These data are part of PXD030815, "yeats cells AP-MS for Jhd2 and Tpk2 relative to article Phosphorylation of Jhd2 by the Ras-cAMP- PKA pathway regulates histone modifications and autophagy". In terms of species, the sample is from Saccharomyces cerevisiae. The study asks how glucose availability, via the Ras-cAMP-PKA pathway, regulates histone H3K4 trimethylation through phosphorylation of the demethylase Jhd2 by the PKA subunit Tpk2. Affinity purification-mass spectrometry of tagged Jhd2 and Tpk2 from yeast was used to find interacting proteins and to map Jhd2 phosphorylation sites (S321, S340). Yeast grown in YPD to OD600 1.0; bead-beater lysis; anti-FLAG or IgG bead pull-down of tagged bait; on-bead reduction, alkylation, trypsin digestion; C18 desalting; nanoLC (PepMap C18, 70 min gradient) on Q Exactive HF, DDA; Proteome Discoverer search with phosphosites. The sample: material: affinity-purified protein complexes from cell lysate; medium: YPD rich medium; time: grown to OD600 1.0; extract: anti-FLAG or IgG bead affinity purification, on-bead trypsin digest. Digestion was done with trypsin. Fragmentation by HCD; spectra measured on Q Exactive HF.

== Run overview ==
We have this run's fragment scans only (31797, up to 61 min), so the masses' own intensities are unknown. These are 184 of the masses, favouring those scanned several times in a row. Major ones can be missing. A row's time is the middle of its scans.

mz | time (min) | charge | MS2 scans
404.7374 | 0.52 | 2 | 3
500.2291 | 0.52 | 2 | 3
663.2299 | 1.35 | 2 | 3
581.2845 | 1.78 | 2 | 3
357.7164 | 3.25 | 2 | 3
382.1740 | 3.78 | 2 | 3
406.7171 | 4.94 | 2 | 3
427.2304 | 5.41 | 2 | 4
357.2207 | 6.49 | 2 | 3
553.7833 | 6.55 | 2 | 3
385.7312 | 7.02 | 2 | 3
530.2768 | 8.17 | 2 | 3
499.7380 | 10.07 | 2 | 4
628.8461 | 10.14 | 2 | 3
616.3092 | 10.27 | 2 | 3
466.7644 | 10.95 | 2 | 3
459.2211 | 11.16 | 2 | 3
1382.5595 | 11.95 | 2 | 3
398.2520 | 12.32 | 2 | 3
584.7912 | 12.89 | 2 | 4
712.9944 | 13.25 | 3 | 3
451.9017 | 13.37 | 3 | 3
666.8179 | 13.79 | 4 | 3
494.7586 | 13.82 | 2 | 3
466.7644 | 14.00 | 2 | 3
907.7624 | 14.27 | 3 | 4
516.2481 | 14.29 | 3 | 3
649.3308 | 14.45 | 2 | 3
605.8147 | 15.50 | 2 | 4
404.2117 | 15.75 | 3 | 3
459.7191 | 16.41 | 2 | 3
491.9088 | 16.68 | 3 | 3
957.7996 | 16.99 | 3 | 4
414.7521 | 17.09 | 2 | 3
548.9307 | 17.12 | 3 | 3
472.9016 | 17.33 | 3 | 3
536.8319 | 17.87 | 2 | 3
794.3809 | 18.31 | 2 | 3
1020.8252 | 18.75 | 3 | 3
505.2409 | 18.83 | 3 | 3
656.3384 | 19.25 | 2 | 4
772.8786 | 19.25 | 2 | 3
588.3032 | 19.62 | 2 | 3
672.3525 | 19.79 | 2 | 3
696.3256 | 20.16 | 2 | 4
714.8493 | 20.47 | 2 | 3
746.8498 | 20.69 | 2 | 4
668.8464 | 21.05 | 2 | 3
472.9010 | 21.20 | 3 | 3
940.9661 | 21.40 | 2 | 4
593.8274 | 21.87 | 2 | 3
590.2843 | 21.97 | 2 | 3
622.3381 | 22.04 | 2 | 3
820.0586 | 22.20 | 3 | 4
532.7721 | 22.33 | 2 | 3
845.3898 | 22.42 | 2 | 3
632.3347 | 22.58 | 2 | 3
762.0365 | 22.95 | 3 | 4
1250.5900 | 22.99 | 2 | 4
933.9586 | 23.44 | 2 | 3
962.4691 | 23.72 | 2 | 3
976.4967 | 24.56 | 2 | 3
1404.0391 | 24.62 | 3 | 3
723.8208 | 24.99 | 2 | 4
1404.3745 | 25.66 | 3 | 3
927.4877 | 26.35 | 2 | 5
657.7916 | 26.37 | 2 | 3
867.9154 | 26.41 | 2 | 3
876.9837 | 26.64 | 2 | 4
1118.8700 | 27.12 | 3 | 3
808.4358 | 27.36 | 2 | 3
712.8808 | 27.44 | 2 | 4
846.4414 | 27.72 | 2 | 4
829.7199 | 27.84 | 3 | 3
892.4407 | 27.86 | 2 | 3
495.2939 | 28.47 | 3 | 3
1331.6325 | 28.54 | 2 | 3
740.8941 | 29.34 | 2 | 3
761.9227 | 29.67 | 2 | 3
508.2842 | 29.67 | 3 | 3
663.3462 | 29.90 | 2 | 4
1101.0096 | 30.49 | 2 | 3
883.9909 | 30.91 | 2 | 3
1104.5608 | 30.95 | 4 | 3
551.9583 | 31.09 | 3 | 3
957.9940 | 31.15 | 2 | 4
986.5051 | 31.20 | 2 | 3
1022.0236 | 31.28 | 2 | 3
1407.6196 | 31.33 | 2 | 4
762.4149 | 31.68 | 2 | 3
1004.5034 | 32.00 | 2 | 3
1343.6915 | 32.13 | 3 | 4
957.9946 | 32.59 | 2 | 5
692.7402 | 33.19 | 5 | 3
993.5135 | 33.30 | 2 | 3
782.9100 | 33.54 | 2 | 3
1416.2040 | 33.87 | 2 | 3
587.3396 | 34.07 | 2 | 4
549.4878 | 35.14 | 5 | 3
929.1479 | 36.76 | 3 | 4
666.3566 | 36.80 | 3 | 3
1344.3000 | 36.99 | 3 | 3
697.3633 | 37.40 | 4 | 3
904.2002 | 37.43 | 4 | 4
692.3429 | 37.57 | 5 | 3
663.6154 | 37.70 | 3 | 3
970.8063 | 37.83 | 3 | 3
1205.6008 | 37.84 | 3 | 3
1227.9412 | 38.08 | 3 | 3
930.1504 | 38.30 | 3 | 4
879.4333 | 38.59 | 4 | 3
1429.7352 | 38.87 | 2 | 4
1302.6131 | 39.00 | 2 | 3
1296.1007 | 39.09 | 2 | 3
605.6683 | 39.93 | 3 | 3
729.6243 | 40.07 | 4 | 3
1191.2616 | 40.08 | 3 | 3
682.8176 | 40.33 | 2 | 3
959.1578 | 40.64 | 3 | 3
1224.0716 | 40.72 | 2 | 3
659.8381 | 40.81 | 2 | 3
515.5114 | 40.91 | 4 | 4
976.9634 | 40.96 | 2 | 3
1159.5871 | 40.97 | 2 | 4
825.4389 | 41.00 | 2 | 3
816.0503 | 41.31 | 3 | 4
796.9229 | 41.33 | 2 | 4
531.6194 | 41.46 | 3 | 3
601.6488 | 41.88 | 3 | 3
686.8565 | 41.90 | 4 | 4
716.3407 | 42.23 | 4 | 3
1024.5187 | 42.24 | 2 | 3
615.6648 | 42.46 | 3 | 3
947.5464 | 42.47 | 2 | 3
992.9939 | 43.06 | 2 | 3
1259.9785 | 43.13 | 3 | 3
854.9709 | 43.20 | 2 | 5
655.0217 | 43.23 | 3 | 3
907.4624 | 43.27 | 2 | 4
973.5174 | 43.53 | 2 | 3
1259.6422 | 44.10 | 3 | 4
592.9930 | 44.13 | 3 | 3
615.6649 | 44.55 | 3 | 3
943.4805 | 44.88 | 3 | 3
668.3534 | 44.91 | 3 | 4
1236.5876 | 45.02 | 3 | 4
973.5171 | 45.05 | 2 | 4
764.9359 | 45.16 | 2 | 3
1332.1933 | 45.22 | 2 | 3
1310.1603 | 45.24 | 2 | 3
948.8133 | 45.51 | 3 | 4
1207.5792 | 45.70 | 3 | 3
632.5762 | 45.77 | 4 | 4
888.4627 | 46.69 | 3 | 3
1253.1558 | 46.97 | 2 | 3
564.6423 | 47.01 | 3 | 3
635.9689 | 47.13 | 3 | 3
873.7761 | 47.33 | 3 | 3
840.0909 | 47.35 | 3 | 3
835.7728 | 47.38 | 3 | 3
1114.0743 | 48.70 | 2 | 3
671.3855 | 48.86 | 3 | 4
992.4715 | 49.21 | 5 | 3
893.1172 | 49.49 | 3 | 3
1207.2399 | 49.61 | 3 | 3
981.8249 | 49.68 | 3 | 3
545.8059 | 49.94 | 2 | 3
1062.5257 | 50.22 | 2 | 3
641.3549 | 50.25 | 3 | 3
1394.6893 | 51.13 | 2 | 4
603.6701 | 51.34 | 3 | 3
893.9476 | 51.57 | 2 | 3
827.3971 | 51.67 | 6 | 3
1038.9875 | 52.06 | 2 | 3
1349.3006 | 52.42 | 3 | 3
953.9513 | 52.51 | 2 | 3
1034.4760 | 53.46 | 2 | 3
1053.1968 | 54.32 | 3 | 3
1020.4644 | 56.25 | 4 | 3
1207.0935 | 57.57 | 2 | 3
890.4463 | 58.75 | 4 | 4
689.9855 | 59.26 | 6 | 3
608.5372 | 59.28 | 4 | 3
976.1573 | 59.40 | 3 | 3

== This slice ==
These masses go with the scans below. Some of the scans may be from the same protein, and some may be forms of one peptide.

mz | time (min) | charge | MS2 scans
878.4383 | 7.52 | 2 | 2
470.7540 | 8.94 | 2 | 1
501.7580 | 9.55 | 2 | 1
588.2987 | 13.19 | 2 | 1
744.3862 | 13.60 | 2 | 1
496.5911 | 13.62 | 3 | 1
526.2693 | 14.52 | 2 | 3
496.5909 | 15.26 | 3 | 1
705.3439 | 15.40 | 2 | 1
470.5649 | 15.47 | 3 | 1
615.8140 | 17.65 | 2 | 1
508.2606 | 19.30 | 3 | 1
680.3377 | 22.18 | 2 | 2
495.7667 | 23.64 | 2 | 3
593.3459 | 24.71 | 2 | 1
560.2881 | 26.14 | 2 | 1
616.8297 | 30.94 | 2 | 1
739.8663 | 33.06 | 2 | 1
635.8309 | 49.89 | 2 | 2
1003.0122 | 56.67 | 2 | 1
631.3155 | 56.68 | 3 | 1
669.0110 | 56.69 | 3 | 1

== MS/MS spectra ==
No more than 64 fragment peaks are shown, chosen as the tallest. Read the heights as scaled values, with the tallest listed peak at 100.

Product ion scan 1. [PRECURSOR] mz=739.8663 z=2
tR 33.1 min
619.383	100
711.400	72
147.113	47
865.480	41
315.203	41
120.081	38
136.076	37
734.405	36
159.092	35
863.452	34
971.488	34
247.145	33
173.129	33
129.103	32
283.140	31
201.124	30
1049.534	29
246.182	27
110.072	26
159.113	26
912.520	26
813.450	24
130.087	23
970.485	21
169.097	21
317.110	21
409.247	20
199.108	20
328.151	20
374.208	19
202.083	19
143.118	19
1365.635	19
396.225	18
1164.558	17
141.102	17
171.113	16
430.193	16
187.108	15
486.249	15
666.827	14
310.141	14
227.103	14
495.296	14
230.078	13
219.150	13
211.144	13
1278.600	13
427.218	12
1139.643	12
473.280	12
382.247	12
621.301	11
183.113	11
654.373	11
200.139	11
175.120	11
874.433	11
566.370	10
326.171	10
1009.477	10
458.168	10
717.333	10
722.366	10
Fragment matches: 619.38 = y5, 147.11 = y1, 136.08 = Imm-Y, 734.41 = y6, 159.09 = Imm-W, 863.45 = y7, 173.13 = a2, 129.10 = y1-18, 201.12 = b2, 1049.53 = y8, 246.18 = y2, 130.09 = y1-17, 317.11 = SND internal, 409.25 = y3, 374.21 = PLY internal, 1365.64 = y11, 1164.56 = y9, 430.19 = b4, 1278.60 = y10, 473.28 = PLYV internal, 183.11 = b2-18, 326.17 = DPL internal
Candidate: ISNDWEDPLYVK 90%
Protein: ATP-dependent molecular chaperone HSC82 (HSC82, P15108) (or a close relative)

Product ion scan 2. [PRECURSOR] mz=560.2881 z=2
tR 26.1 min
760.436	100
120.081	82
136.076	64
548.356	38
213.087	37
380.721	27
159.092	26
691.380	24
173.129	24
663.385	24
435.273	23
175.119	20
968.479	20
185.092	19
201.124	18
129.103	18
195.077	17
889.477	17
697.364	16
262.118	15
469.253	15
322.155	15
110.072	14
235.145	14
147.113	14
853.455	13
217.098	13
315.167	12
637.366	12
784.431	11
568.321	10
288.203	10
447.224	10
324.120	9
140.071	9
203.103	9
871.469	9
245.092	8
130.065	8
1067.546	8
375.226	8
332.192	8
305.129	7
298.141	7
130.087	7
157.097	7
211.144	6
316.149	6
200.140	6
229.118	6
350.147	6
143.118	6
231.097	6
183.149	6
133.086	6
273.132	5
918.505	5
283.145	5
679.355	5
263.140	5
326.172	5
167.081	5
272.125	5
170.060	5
Fragment matches: 760.44 = y6, 120.08 = Imm-F, 548.36 = y4, 213.09 = b2-18, 380.72 = y6^2+, 663.39 = y5, 435.27 = y3, 175.12 = y1, 201.12 = DL-28 internal, 889.48 = y7, 288.20 = y2, 203.10 = a2, 871.47 = y7-18, 332.19 = y5^2+, 229.12 = DL internal, 231.10 = b2, 326.17 = PDL internal
Candidate: ETEPDLFIR 99%
Protein: ATP-dependent molecular chaperone HSC82 (HSC82, P15108) (or a close relative)

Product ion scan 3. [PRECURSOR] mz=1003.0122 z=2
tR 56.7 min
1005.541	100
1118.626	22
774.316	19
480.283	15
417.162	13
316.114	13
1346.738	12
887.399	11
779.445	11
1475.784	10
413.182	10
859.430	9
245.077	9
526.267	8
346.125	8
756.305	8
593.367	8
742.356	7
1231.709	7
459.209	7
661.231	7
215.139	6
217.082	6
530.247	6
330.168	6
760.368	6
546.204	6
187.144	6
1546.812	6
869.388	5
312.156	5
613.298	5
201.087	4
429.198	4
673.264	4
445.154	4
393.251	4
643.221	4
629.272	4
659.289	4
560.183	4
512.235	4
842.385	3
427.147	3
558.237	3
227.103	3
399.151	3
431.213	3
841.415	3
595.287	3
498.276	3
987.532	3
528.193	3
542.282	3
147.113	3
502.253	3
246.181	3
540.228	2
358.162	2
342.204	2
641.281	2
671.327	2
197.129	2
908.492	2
Fragment matches: 1005.54 = y8, 1118.63 = y9, 774.32 = b7, 480.28 = y4, 417.16 = TDEA internal, 316.11 = DEA internal, 1346.74 = y11, 887.40 = b8, 779.45 = y6, 1475.78 = y12, 413.18 = PEW internal, 245.08 = DE internal, 526.27 = IPEW internal, 346.13 = TDE internal, 756.31 = b7-18, 593.37 = y5, 1231.71 = y10, 459.21 = b4, 215.14 = b2, 217.08 = TD internal, 530.25 = b5, 330.17 = b3, 760.37 = PEWLSF internal, 187.14 = a2, 1546.81 = y13, 869.39 = b8-18, 312.16 = b3-18, 613.30 = PEWLS internal, 201.09 = EA internal, 429.20 = AEDL internal, 445.15 = DEAE internal, 393.25 = y3, 659.29 = b6, 512.24 = b5-18, 227.10 = PE internal, 431.21 = a4, 987.53 = y8-18, 147.11 = y1, 502.25 = a5, 246.18 = y2, 358.16 = EDL internal, 342.20 = DLI internal, 641.28 = b6-18, 197.13 = b2-18, 908.49 = y7
Candidate: ITDEAEDLIPEWLSFVK 99%
Protein: ATP-dependent molecular chaperone HSC82 (HSC82, P15108) (or a close relative)

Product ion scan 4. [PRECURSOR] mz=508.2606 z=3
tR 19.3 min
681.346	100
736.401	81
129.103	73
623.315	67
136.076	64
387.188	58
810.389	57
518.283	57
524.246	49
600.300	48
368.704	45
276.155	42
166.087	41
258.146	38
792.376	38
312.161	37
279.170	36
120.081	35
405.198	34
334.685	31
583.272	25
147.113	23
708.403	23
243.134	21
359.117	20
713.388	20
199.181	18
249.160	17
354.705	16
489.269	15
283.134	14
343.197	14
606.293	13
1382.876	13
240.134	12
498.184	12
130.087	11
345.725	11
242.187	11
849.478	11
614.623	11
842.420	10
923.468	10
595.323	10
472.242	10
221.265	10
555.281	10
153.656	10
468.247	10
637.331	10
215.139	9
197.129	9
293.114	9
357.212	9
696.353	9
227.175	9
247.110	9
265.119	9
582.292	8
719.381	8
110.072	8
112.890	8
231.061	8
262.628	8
Fragment matches: 681.35 = y5, 129.10 = y1-18, 136.08 = Imm-Y, 387.19 = y3-18, 810.39 = y6, 518.28 = y4, 600.30 = b5, 276.16 = y2, 258.15 = y2-18, 792.38 = y6-18, 405.20 = y3, 583.27 = b5-17, 147.11 = y1, 243.13 = LE internal, 713.39 = b6, 130.09 = y1-17, 242.19 = b2, 842.42 = b7, 923.47 = y7, 472.24 = b4, 215.14 = LE-28 internal, 293.11 = EY internal, 357.21 = b3, 696.35 = b6-17, 265.12 = EY-28 internal, 582.29 = b5-18, 231.06 = DD internal
Candidate: LKDDQLEYLEEK 99%
Protein: ATP-dependent molecular chaperone HSC82 (HSC82, P15108) (or a close relative)

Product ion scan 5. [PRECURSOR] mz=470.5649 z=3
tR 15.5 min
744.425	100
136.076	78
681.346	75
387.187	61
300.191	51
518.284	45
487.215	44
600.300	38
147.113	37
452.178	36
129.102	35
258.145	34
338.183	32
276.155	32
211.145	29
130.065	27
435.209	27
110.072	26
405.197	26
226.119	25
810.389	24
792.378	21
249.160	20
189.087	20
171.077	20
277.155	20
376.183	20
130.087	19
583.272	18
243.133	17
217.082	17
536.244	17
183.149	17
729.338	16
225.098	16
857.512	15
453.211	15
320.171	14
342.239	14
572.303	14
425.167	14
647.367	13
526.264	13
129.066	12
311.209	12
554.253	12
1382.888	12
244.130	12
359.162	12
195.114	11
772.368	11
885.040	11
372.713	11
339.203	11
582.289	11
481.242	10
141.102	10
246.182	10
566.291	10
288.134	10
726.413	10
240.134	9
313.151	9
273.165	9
Relative to scan 4, this peptide measures about 113.09 Da lighter. Recurring here: that scan's y1, y2, y3, y4, y5 and y6. Moved by the same mass: scan 4's b3 to 244.13 (b2 here), b4 to 359.16 (b3 here), b5 to 487.22 (b4 here), b6 to 600.30 (b5 here), b7 to 729.34 (b6 here).
Fragment matches: 136.08 = Imm-Y, 681.35 = y5, 387.19 = y3-18, 518.28 = y4, 487.22 = b4, 600.30 = b5, 147.11 = y1, 129.10 = y1-18, 258.15 = y2-18, 276.16 = y2, 405.20 = y3, 226.12 = b2-18, 810.39 = y6, 792.38 = y6-18, 249.16 = YL-28 internal, 171.08 = b3-18^2+, 277.16 = YL internal, 130.09 = y1-17, 583.27 = b5-17, 243.13 = LE internal, 729.34 = b6, 572.30 = a5, 526.26 = y8^2+, 244.13 = b2, 359.16 = b3, 582.29 = b5-18
Candidate: KDDQLEYLEEK 99%
Protein: ATP-dependent molecular chaperone HSC82 (HSC82, P15108) (or a close relative)

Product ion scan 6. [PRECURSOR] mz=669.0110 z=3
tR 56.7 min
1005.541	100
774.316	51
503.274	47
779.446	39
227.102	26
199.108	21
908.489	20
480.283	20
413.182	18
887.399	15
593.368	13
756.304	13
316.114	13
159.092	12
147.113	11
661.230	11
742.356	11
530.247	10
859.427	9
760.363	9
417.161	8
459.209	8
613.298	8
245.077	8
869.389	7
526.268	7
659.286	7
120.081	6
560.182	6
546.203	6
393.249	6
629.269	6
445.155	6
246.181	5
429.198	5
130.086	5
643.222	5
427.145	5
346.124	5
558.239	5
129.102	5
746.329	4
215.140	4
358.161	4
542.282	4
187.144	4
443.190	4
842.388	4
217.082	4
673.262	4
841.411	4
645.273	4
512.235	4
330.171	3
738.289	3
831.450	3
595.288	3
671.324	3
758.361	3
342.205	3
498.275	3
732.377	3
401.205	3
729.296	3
Same neutral mass as scan 3, at another charge and at about the same time. Shared peaks include that scan's y1, y2, y3, y4, y5, y6, y7 and y8.
Fragment matches: 1005.54 = y8, 774.32 = b7, 503.27 = y8^2+, 779.45 = y6, 227.10 = PE internal, 199.11 = PE-28 internal, 908.49 = y7, 480.28 = y4, 413.18 = PEW internal, 887.40 = b8, 593.37 = y5, 756.30 = b7-18, 316.11 = DEA internal, 159.09 = Imm-W, 147.11 = y1, 530.25 = b5, 760.36 = PEWLSF internal, 417.16 = TDEA internal, 459.21 = b4, 613.30 = PEWLS internal, 245.08 = DE internal, 869.39 = b8-18, 526.27 = IPEW internal, 659.29 = b6, 120.08 = Imm-F, 393.25 = y3, 445.16 = DEAE internal, 246.18 = y2, 429.20 = AEDL internal, 130.09 = y1-17, 346.12 = TDE internal, 129.10 = y1-18, 215.14 = b2, 358.16 = EDL internal, 187.14 = a2, 217.08 = TD internal, 512.24 = b5-18, 342.21 = DLI internal
Candidate: ITDEAEDLIPEWLSFVK 99%
Protein: ATP-dependent molecular chaperone HSC82 (HSC82, P15108) (or a close relative)

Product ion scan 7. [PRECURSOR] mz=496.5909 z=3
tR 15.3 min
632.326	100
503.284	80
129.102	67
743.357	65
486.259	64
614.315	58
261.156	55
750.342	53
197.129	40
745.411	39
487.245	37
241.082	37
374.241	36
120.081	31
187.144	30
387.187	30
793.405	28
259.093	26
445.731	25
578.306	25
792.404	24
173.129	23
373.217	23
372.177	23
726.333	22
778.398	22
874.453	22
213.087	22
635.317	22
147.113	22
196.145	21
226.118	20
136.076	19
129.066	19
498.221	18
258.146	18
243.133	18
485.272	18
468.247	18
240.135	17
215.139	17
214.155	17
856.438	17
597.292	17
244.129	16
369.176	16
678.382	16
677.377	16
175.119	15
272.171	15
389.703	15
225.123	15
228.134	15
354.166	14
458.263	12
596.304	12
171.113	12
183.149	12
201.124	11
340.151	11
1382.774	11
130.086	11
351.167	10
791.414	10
Fragment matches: 632.33 = y5, 503.28 = y4, 129.10 = y1-18, 743.36 = b6, 486.26 = b4, 614.32 = b5, 261.16 = y2, 745.41 = y6, 241.08 = EE-18 internal, 374.24 = y3, 387.19 = b3, 259.09 = EE internal, 372.18 = ELE internal, 726.33 = b6-17, 874.45 = y7, 147.11 = y1, 258.15 = b2, 243.13 = EL internal, 485.27 = y4-18, 468.25 = b4-18, 240.14 = b2-18, 215.14 = EL-28 internal, 856.44 = b7, 597.29 = b5-17, 244.13 = y2-17, 369.18 = b3-18, 225.12 = EL-18 internal, 228.13 = VQ internal, 354.17 = ELE-18 internal, 458.26 = a4, 596.30 = b5-18, 130.09 = y1-17
Candidate: KEEVQELEELNK 50% / KEEVQEIEELNK 50%
I/L variants: identical fragment masses.
Protein: ATP-dependent molecular chaperone HSC82 (HSC82, P15108) (or a close relative)

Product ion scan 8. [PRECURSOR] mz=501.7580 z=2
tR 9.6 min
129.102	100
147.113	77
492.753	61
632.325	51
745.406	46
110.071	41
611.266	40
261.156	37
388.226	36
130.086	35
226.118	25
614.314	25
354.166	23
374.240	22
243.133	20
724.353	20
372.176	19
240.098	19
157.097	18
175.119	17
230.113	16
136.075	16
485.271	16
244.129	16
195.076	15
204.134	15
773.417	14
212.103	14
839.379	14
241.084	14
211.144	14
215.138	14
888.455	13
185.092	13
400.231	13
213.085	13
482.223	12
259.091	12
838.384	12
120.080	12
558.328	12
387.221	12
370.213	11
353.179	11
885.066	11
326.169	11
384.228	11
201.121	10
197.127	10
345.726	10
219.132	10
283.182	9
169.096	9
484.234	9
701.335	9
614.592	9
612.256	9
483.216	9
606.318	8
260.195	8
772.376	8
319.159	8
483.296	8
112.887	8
Fragment matches: 129.10 = y1-18, 147.11 = y1, 492.75 = prec-18^2+, 632.33 = y5, 745.41 = y6, 611.27 = b5-18, 261.16 = y2, 130.09 = y1-17, 614.31 = y5-18, 354.17 = b3-17, 374.24 = y3, 243.13 = EL internal, 724.35 = b6-18, 372.18 = ELE internal, 240.10 = b2-18, 230.11 = a2, 485.27 = y4-18, 244.13 = y2-17, 839.38 = b7-17, 241.08 = b2-17, 215.14 = EL-28 internal, 482.22 = b4-18, 259.09 = EE internal, 353.18 = b3-18, 612.26 = b5-17
Candidate: QELEELNK 50% / QEIEELNK 50%
I/L variants: identical fragment masses.
Protein: ATP-dependent molecular chaperone HSC82 (HSC82, P15108) (or a close relative)

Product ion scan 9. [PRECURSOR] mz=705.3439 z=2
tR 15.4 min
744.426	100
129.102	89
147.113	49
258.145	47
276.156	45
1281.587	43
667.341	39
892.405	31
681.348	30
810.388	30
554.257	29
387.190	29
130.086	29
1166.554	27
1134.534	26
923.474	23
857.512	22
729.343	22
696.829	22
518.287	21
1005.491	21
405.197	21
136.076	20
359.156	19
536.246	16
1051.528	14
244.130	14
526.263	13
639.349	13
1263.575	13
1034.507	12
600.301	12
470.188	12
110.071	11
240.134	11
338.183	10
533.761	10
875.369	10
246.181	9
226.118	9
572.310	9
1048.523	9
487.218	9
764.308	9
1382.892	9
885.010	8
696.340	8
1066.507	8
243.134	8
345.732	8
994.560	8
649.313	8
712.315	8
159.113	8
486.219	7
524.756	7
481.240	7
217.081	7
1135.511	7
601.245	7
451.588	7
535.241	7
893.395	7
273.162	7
Same neutral mass as scan 5, at another charge and at about the same time. Recurring here: that scan's b6, y1, y2, y3, y4, y5, y6 and y8^2+.
Fragment matches: 129.10 = y1-18, 147.11 = y1, 258.15 = y2-18, 276.16 = y2, 1281.59 = y10, 892.41 = b7, 681.35 = y5, 810.39 = y6, 387.19 = y3-18, 130.09 = y1-17, 1166.55 = y9, 1134.53 = b9, 923.47 = y7, 729.34 = b6, 696.83 = prec-17^2+, 518.29 = y4, 1005.49 = b8, 405.20 = y3, 136.08 = Imm-Y, 359.16 = b3, 1051.53 = y8, 244.13 = b2, 526.26 = y8^2+, 1263.58 = b10, 1034.51 = y8-17, 600.30 = b5, 470.19 = b4-17, 226.12 = b2-18, 487.22 = b4, 696.34 = prec-18^2+, 243.13 = LE internal, 712.32 = b6-17, 486.22 = DQLE internal, 535.24 = EYLE internal
Candidate: KDDQLEYLEEK 99%
Protein: ATP-dependent molecular chaperone HSC82 (HSC82, P15108) (or a close relative)

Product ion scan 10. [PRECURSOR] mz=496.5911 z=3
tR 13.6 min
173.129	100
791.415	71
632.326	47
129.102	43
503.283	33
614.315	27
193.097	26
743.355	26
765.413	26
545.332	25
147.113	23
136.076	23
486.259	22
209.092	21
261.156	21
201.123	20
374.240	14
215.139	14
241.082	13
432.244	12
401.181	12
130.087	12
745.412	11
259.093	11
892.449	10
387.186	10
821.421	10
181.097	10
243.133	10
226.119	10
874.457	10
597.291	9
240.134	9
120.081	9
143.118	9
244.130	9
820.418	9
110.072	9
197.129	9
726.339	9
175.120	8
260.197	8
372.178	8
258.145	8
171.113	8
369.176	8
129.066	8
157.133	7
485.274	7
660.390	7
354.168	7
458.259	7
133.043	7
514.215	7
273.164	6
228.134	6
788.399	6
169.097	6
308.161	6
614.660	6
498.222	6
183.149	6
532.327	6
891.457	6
Fragment matches: 632.33 = y5, 129.10 = y1-18, 503.28 = y4, 614.32 = b5, 743.36 = b6, 147.11 = y1, 486.26 = b4, 261.16 = y2, 374.24 = y3, 130.09 = y1-17, 745.41 = y6, 387.19 = b3, 874.46 = y7, 597.29 = b5-17, 240.13 = b2-18, 244.13 = y2-17, 726.34 = b6-17, 372.18 = b6^2+, 258.15 = b2, 369.18 = b3-18, 485.27 = y4-18, 458.26 = a4
Candidate: KEEVQELEELNK 50% / KEEVQEIEELNK 50%
I/L variants: identical fragment masses.
Protein: ATP-dependent molecular chaperone HSC82 (HSC82, P15108) (or a close relative)

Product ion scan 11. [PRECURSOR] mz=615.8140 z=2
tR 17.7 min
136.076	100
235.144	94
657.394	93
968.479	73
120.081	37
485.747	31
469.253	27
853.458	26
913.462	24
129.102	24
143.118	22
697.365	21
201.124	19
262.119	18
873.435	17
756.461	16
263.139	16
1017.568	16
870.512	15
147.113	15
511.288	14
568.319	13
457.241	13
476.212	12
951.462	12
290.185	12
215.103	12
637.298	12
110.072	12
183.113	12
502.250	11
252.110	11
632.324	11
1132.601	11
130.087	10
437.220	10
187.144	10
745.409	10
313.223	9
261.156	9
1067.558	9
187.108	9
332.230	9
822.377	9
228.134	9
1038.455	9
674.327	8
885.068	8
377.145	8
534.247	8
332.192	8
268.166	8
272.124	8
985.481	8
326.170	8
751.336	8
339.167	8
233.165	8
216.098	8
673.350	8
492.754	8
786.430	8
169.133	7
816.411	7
Fragment matches: 129.10 = y1-18, 201.12 = a2, 147.11 = y1, 632.32 = y5, 130.09 = y1-17, 745.41 = y6, 261.16 = y2, 985.48 = y8-17, 339.17 = b3-18, 492.75 = y8-18^2+
Candidate: EVQELEELNK 40% / EVQEIEELNK 40% / other 20%
I/L variants: identical fragment masses.
Protein: ATP-dependent molecular chaperone HSC82 (HSC82, P15108) (or a close relative), if the peptide is right

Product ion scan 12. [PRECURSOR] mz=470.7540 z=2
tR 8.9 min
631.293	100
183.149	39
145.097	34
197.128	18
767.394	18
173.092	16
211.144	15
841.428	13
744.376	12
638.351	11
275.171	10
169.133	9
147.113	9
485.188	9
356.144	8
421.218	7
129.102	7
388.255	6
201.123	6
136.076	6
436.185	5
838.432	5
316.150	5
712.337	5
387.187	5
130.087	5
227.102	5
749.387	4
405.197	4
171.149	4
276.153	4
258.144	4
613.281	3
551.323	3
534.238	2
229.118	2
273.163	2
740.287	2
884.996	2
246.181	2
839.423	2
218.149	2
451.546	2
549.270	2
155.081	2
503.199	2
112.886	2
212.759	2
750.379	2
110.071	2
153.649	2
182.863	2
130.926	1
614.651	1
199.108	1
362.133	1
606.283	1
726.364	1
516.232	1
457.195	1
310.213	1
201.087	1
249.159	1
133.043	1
Fragment matches: 631.29 = y5, 183.15 = PI-28 internal, 197.13 = b2, 211.14 = PI internal, 841.43 = y7, 744.38 = y6, 169.13 = a2, 147.11 = y1, 485.19 = PEEE internal, 356.14 = PEE internal, 421.22 = y7^2+, 129.10 = y1-18, 316.15 = y5^2+, 387.19 = y3-18, 130.09 = y1-17, 227.10 = PE internal, 405.20 = y3, 276.15 = y2, 258.14 = y2-18, 613.28 = y5-18, 534.24 = y4, 199.11 = PE-28 internal, 726.36 = y6-18, 516.23 = y4-18, 310.21 = b3
Candidate: VPIPEEEK 99%
Protein: ATP-dependent molecular chaperone HSC82 (HSC82, P15108) (or a close relative)

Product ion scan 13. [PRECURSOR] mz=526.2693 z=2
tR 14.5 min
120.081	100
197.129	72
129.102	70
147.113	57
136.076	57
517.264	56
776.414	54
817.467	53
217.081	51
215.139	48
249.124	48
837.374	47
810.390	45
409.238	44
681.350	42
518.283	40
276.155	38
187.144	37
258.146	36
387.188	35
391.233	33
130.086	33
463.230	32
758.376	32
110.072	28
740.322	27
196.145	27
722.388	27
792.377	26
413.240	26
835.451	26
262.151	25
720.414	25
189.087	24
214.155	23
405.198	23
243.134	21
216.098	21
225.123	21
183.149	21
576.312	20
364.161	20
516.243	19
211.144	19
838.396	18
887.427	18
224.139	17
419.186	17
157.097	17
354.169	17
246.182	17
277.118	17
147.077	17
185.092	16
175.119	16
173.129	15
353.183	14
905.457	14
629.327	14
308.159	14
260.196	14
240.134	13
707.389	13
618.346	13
Against scan 5, the neutral mass is about 358.15 Da lighter. The peaks in common include scan 5's y1, y2, y3, y4, y5 and y6.
Fragment matches: 129.10 = y1-18, 147.11 = y1, 136.08 = Imm-Y, 517.26 = prec-18^2+, 810.39 = y6, 681.35 = y5, 518.28 = y4, 276.16 = y2, 258.15 = y2-18, 387.19 = y3-18, 130.09 = y1-17, 758.38 = b6-18, 792.38 = y6-18, 214.16 = a2, 405.20 = y3, 225.12 = b2-17, 516.24 = b4-18, 224.14 = b2-18, 354.17 = b3-17, 353.18 = b3-18, 905.46 = y7-18, 629.33 = b5-18
Candidate: QLEYLEEK 99%
Protein: ATP-dependent molecular chaperone HSC82 (HSC82, P15108) (or a close relative)

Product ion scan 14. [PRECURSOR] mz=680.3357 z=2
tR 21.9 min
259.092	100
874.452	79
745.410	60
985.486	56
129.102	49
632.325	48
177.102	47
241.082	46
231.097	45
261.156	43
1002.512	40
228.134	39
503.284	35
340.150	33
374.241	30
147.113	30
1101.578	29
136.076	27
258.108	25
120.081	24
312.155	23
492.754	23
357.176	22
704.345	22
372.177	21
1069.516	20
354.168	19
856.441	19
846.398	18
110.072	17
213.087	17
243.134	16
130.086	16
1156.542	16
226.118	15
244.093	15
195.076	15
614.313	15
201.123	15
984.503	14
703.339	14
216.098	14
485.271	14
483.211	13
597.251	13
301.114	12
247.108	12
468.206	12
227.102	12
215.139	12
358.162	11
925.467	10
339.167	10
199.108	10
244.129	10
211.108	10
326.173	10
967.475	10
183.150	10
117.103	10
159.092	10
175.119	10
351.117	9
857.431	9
Fragment matches: 259.09 = b2, 874.45 = y7, 745.41 = y6, 985.49 = y8-17, 129.10 = y1-18, 632.33 = y5, 241.08 = b2-18, 231.10 = a2, 261.16 = y2, 1002.51 = y8, 228.13 = VQ internal, 503.28 = y4, 340.15 = b3-18, 374.24 = y3, 147.11 = y1, 1101.58 = y9, 258.11 = QE internal, 492.75 = y8-18^2+, 357.18 = EVQ internal, 372.18 = ELE internal, 354.17 = ELE-18 internal, 856.44 = y7-18, 243.13 = EL internal, 130.09 = y1-17, 614.31 = y5-18, 984.50 = y8-18, 485.27 = y4-18, 597.25 = b5-18, 468.21 = b4-18, 215.14 = EL-28 internal, 358.16 = b3, 339.17 = EVQ-18 internal, 244.13 = y2-17, 857.43 = y7-17
Candidate: EEVQELEELNK 50% / EEVQEIEELNK 50%
I/L variants: identical fragment masses.
Protein: ATP-dependent molecular chaperone HSC82 (HSC82, P15108) (or a close relative)

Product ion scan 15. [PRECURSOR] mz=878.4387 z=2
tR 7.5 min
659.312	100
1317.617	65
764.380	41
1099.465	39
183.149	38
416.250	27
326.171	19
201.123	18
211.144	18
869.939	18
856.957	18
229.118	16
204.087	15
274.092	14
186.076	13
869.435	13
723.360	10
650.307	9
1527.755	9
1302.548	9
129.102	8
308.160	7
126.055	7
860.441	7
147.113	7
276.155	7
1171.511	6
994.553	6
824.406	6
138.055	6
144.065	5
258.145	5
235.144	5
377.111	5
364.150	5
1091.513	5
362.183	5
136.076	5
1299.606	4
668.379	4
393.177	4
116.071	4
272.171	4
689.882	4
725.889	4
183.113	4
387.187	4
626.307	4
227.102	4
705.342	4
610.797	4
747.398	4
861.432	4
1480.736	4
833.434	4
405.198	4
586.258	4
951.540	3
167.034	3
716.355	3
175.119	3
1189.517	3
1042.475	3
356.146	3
Fragment matches: 659.31 = y10^2+, 1317.62 = y10, 764.38 = y12^2+, 183.15 = PI-28 internal, 326.17 = b3, 201.12 = a2, 211.14 = PI internal, 869.94 = prec-18^2+ 13C, 229.12 = b2, 869.44 = prec-18^2+, 650.31 = y10-18^2+, 1527.76 = y12, 129.10 = y1-18, 308.16 = b3-18, 147.11 = y1, 276.16 = y2, 258.15 = y2-18, 1091.51 = y8, 1299.61 = y10-18, 387.19 = y3-18, 227.10 = PE internal, 705.34 = y5, 833.43 = y6, 405.20 = y3, 356.15 = PEE internal
Candidate: EVPIPEEEKKD[+57.0215]EEK 45% / EVPIPEEEKK[+57.0215]DEEK 30% / other 25%
Too few site-determining ions to place the modification firmly.
Protein: ATP-dependent molecular chaperone HSC82 (HSC82, P15108) (or a close relative), if the peptide is right

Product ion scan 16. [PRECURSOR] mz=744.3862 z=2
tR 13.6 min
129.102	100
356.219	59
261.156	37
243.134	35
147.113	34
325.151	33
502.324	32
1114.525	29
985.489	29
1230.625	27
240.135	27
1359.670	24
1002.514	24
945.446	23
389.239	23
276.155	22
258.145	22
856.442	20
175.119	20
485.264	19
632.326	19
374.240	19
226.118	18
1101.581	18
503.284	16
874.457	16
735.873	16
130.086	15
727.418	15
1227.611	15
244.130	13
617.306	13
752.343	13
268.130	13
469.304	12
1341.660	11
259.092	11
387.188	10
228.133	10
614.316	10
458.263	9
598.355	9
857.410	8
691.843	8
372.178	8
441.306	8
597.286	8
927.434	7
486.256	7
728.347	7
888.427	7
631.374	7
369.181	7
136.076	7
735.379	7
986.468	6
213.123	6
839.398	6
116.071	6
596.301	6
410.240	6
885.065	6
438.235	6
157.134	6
Fragment matches: 129.10 = y1-18, 261.16 = y2, 243.13 = EL internal, 147.11 = y1, 1114.53 = b9, 985.49 = b8, 1230.63 = y10, 240.14 = b2-18, 1359.67 = y11, 1002.51 = y8, 258.15 = b2, 856.44 = b7, 485.26 = LEEL internal, 632.33 = y5, 374.24 = y3, 1101.58 = y9, 503.28 = y4, 874.46 = y7, 735.87 = prec-17^2+, 130.09 = y1-17, 1227.61 = b10, 244.13 = y2-17, 1341.66 = b11, 259.09 = EE internal, 387.19 = b3, 228.13 = VQ internal, 614.32 = b5, 458.26 = a4, 372.18 = b6^2+, 597.29 = b5-17, 486.26 = b4, 369.18 = b3-18, 735.38 = prec-18^2+, 596.30 = b5-18
Candidate: KEEVQELEELNK 50% / KEEVQEIEELNK 50%
I/L variants: identical fragment masses.
Protein: ATP-dependent molecular chaperone HSC82 (HSC82, P15108) (or a close relative)

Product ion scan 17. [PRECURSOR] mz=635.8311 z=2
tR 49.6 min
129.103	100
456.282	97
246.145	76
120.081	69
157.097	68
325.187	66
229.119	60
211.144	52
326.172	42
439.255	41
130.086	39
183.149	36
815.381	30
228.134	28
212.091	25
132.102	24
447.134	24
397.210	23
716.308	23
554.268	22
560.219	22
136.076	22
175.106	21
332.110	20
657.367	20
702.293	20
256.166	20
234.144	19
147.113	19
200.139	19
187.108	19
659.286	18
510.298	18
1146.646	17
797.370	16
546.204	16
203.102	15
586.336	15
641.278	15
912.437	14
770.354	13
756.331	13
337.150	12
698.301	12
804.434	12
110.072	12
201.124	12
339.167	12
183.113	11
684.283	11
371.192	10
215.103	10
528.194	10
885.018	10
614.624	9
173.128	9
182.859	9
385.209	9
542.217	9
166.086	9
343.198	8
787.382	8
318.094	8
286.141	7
Fragment matches: 129.10 = a2, 456.28 = y4, 246.15 = y2, 157.10 = b2, 325.19 = PLN internal, 229.12 = y2-17, 326.17 = DLP internal, 439.26 = y4-17, 815.38 = b8, 228.13 = y2-18, 132.10 = y1, 447.13 = DSED internal, 332.11 = DSE internal, 702.29 = b7, 256.17 = b3, 797.37 = b8-18, 912.44 = b9, 684.28 = b7-18, 371.19 = b4, 343.20 = a4, 787.38 = a8
Candidate: GVVDSEDLPLNL 99%
Protein: ATP-dependent molecular chaperone HSC82 (HSC82, P15108) (or a close relative)

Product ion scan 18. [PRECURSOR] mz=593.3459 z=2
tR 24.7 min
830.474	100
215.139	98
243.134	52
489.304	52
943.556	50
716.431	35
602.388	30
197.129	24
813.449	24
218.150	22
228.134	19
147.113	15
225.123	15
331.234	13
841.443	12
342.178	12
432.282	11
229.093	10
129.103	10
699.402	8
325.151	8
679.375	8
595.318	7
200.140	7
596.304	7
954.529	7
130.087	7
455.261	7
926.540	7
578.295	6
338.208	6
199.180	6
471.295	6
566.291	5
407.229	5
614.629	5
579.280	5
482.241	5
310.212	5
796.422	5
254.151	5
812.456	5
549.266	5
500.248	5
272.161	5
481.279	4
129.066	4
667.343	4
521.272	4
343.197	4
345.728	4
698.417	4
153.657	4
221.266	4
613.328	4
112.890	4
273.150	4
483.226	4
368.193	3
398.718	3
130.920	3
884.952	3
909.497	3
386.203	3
Fragment matches: 830.47 = y8, 215.14 = a2, 243.13 = b2, 489.30 = y5, 943.56 = y9, 716.43 = y7, 602.39 = y6, 813.45 = y8-17, 218.15 = y2, 228.13 = IN internal, 147.11 = y1, 225.12 = b2-18, 331.23 = y3, 342.18 = INN internal, 432.28 = y4, 229.09 = NN internal, 129.10 = y1-18, 699.40 = y7-17, 679.38 = b6-18, 200.14 = y2-18, 130.09 = y1-17, 455.26 = LINN internal, 926.54 = y9-17, 338.21 = b3-18, 471.30 = y5-18, 566.29 = b5-18, 407.23 = y8-17^2+, 254.15 = LGT-18 internal, 812.46 = y8-18, 272.16 = LGT internal, 343.20 = GTIA internal, 698.42 = y7-18, 386.20 = NLGT internal
Candidate: ELINNLGTIAK 99%
Protein: ATP-dependent molecular chaperone HSC82 (HSC82, P15108) (or a close relative)

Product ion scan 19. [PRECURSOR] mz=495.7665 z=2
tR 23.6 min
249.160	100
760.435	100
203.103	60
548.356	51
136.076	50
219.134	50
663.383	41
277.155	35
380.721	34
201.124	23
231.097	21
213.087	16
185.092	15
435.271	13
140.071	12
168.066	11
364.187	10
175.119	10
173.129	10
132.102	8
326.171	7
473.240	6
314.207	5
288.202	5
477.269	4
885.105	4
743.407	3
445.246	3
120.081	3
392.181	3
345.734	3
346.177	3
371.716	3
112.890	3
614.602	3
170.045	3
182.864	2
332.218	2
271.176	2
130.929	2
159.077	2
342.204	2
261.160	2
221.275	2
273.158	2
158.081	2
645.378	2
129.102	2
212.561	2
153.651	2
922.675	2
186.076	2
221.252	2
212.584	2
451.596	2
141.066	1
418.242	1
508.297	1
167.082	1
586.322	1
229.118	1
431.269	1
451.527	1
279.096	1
Against scan 2, the neutral mass is about 129.04 Da lighter. Recurring here: scan 2's y1, y2, y3, y4, y5, y6 and y6^2+.
Fragment matches: 760.44 = y6, 203.10 = a2, 548.36 = y4, 663.38 = y5, 380.72 = y6^2+, 201.12 = DL-28 internal, 231.10 = b2, 213.09 = b2-18, 435.27 = y3, 175.12 = y1, 326.17 = PDL internal, 473.24 = PDLF internal, 288.20 = y2, 743.41 = y6-17, 445.25 = y7^2+, 120.08 = Imm-F, 371.72 = y6-18^2+, 271.18 = y2-17, 261.16 = LF internal, 645.38 = y5-18, 418.24 = y3-17, 586.32 = PDLFI internal, 229.12 = DL internal
Candidate: TEPDLFIR 99%
Protein: ATP-dependent molecular chaperone HSC82 (HSC82, P15108) (or a close relative)

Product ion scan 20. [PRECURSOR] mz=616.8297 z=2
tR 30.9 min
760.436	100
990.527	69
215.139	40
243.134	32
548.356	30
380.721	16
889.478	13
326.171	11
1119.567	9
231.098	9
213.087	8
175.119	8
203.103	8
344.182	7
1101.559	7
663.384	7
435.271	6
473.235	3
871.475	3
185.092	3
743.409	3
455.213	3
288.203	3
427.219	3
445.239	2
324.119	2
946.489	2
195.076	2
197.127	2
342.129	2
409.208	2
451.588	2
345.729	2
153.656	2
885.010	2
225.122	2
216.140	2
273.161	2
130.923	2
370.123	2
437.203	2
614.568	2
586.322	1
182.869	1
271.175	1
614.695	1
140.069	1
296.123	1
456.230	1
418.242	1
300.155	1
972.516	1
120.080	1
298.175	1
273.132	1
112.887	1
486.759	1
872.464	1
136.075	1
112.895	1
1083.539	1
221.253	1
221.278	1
Relative to scan 2, the neutral mass is about 113.08 Da heavier. The peaks in common include scan 2's y1, y2, y3, y4, y5, y6, y6^2+ and y7. Moved by the same mass: that scan's b2 to 344.18 (b3 here).
Fragment matches: 760.44 = y6, 990.53 = y8, 215.14 = a2, 243.13 = b2, 548.36 = y4, 380.72 = y6^2+, 889.48 = y7, 326.17 = b3-18, 1119.57 = y9, 231.10 = ET internal, 213.09 = PD internal, 175.12 = y1, 203.10 = ET-28 internal, 344.18 = b3, 1101.56 = y9-18, 663.38 = y5, 435.27 = y3, 871.48 = y7-18, 185.09 = PD-28 internal, 743.41 = y6-17, 455.21 = b4-18, 288.20 = y2, 445.24 = y7^2+, 324.12 = EPD-18 internal, 342.13 = EPD internal, 225.12 = b2-18, 586.32 = PDLFI internal, 271.18 = y2-17, 418.24 = y3-17, 972.52 = y8-18, 120.08 = Imm-F, 486.76 = y8-18^2+
Candidate: LETEPDLFIR 99%
Protein: ATP-dependent molecular chaperone HSC82 (HSC82, P15108) (or a close relative)

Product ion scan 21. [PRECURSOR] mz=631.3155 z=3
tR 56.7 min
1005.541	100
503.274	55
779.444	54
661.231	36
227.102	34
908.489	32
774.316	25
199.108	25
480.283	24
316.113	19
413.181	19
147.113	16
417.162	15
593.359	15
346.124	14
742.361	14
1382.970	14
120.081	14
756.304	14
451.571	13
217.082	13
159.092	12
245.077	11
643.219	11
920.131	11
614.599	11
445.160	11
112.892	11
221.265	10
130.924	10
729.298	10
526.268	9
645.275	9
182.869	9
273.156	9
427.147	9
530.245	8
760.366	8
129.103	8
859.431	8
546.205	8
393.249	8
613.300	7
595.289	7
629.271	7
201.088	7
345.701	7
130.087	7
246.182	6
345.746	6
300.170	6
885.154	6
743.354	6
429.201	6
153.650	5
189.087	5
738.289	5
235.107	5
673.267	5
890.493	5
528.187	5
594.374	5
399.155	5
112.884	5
Compared with scan 3, the neutral mass is about 113.09 Da lighter. Recurring here: scan 3's y1, y2, y3, y4, y6, y7 and y8. Shifted by that mass: that scan's b3 to 217.08 (b2 here), b4 to 346.12 (b3 here), b5 to 417.16 (b4 here), b6 to 546.21 (b5 here), b7 to 661.23 (b6 here).
Fragment matches: 1005.54 = y8, 503.27 = y8^2+, 779.44 = y6, 661.23 = b6, 227.10 = PE internal, 908.49 = y7, 774.32 = b7, 199.11 = PE-28 internal, 480.28 = y4, 316.11 = DEA internal, 413.18 = PEW internal, 147.11 = y1, 417.16 = b4, 346.12 = b3, 120.08 = Imm-F, 756.30 = b7-18, 217.08 = b2, 159.09 = Imm-W, 245.08 = DE internal, 643.22 = b6-18, 445.16 = DEAE internal, 526.27 = IPEW internal, 760.37 = PEWLSF internal, 129.10 = y1-18, 546.21 = b5, 393.25 = y3, 613.30 = PEWLS internal, 201.09 = EA internal, 130.09 = y1-17, 246.18 = y2, 300.17 = WL internal, 429.20 = AEDL internal, 189.09 = a2, 235.11 = SF internal, 399.16 = b4-18
Candidate: TDEAEDLIPEWLSFVK 99%
Protein: ATP-dependent molecular chaperone HSC82 (HSC82, P15108) (or a close relative)

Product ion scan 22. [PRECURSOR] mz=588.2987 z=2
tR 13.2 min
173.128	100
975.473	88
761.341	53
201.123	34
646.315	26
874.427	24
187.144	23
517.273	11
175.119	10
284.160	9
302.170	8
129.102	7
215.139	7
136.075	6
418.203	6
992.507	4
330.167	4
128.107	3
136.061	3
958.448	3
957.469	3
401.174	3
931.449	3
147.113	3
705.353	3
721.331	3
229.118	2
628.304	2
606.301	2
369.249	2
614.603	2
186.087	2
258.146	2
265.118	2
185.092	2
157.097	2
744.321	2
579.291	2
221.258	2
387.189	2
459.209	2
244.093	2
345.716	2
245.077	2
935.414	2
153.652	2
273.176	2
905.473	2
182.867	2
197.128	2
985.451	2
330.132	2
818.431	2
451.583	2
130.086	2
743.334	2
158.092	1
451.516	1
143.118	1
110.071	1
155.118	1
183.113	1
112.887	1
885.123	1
Fragment matches: 173.13 = a2, 975.47 = y8, 761.34 = y6, 201.12 = b2, 646.32 = y5, 874.43 = y7, 187.14 = TL-28 internal, 517.27 = y4, 175.12 = y1, 284.16 = b3-18, 302.17 = b3, 215.14 = TL internal, 418.20 = y3, 330.17 = TLD internal, 958.45 = y8-17, 957.47 = y8-18, 401.17 = y3-17, 229.12 = LD internal, 628.30 = y5-18, 744.32 = y6-17, 579.29 = prec-18^2+, 459.21 = TLDE internal, 244.09 = NE internal, 245.08 = DE internal, 197.13 = TL-18 internal, 743.33 = y6-18, 158.09 = y1-17, 183.11 = b2-18
Candidate: TVTLDEVNER 99%
Protein: ATP-dependent molecular chaperone HSC82 (HSC82, P15108) (or a close relative)

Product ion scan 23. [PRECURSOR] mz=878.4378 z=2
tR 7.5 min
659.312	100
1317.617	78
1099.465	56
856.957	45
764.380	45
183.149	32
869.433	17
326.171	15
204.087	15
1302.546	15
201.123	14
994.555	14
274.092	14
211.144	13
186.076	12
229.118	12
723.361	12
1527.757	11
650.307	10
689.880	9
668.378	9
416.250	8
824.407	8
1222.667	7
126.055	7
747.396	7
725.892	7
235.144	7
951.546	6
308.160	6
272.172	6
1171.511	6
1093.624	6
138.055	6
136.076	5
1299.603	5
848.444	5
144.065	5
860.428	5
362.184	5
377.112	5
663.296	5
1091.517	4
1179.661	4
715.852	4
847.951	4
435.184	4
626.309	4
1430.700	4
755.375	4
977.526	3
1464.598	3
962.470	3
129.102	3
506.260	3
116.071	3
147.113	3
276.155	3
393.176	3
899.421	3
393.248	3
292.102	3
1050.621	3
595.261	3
Fragment matches: 659.31 = y10^2+, 1317.62 = y10, 764.38 = y12^2+, 183.15 = PI-28 internal, 869.43 = prec-18^2+, 326.17 = b3, 201.12 = a2, 211.14 = PI internal, 229.12 = b2, 1527.76 = y12, 650.31 = y10-18^2+, 308.16 = b3-18, 1299.60 = y10-18, 1091.52 = y8, 715.85 = y11^2+, 1430.70 = y11, 755.38 = y12-18^2+, 962.47 = y7, 129.10 = y1-18, 147.11 = y1, 276.16 = y2
Candidate: EVPIPEEEKKDE[+57.0215]EK 25% / EVPIPEEE[+57.0215]KKDEEK 25% / EVPIPEEEKKD[+57.0215]EEK 10% / EVPIPEEEKK[+57.0215]DEEK 5% / other 35%
Too few site-determining ions to place the modification firmly.
Protein: ATP-dependent molecular chaperone HSC82 (HSC82, P15108) (or a close relative), if the peptide is right

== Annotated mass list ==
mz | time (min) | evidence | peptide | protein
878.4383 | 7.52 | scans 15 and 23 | EVPIPEEEKKD[+57.0215]EEK (only a guess) | HSC82 (or a close relative), if the peptide is right
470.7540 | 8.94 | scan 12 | VPIPEEEK | HSC82 (or a close relative)
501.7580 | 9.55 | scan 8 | QELEELNK (I or L uncertain) | HSC82 (or a close relative)
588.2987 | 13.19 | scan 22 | TVTLDEVNER | HSC82 (or a close relative)
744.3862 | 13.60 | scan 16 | KEEVQELEELNK (I or L uncertain) | HSC82 (or a close relative)
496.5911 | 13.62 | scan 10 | KEEVQELEELNK (I or L uncertain) | HSC82 (or a close relative)
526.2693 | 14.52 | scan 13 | QLEYLEEK | HSC82 (or a close relative)
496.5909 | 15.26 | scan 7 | KEEVQELEELNK (I or L uncertain) | HSC82 (or a close relative)
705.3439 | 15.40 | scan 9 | KDDQLEYLEEK | HSC82 (or a close relative)
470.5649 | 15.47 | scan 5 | KDDQLEYLEEK | HSC82 (or a close relative)
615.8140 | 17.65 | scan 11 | EVQELEELNK (only a guess) | HSC82 (or a close relative), if the peptide is right
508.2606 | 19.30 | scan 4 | LKDDQLEYLEEK | HSC82 (or a close relative)
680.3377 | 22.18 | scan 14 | EEVQELEELNK (I or L uncertain) | HSC82 (or a close relative)
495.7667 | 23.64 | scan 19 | TEPDLFIR | HSC82 (or a close relative)
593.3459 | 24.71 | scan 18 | ELINNLGTIAK | HSC82 (or a close relative)
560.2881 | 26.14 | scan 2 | ETEPDLFIR | HSC82 (or a close relative)
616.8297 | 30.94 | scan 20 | LETEPDLFIR | HSC82 (or a close relative)
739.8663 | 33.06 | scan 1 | ISNDWEDPLYVK | HSC82 (or a close relative)
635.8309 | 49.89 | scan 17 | GVVDSEDLPLNL | HSC82 (or a close relative)
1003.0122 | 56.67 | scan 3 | ITDEAEDLIPEWLSFVK | HSC82 (or a close relative)
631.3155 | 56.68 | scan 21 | TDEAEDLIPEWLSFVK | HSC82 (or a close relative)
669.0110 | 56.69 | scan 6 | ITDEAEDLIPEWLSFVK | HSC82 (or a close relative)

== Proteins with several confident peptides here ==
- Scans 1, 2, 3, 4, 5, 6, 7, 8, 9, 10, 12, 13, 14, 16, 17, 18, 19, 20, 21 and 22: 16 peptides of ATP-dependent molecular chaperone HSC82 (HSC82, P15108). These scans cover residues 56-65, 88-98, 157-166, 177-188, 217-224, 257-268, 292-303 and 346-374 of its 705 residues. Each could also come from a close relative. Scans 11, 15 and 23 may belong here too.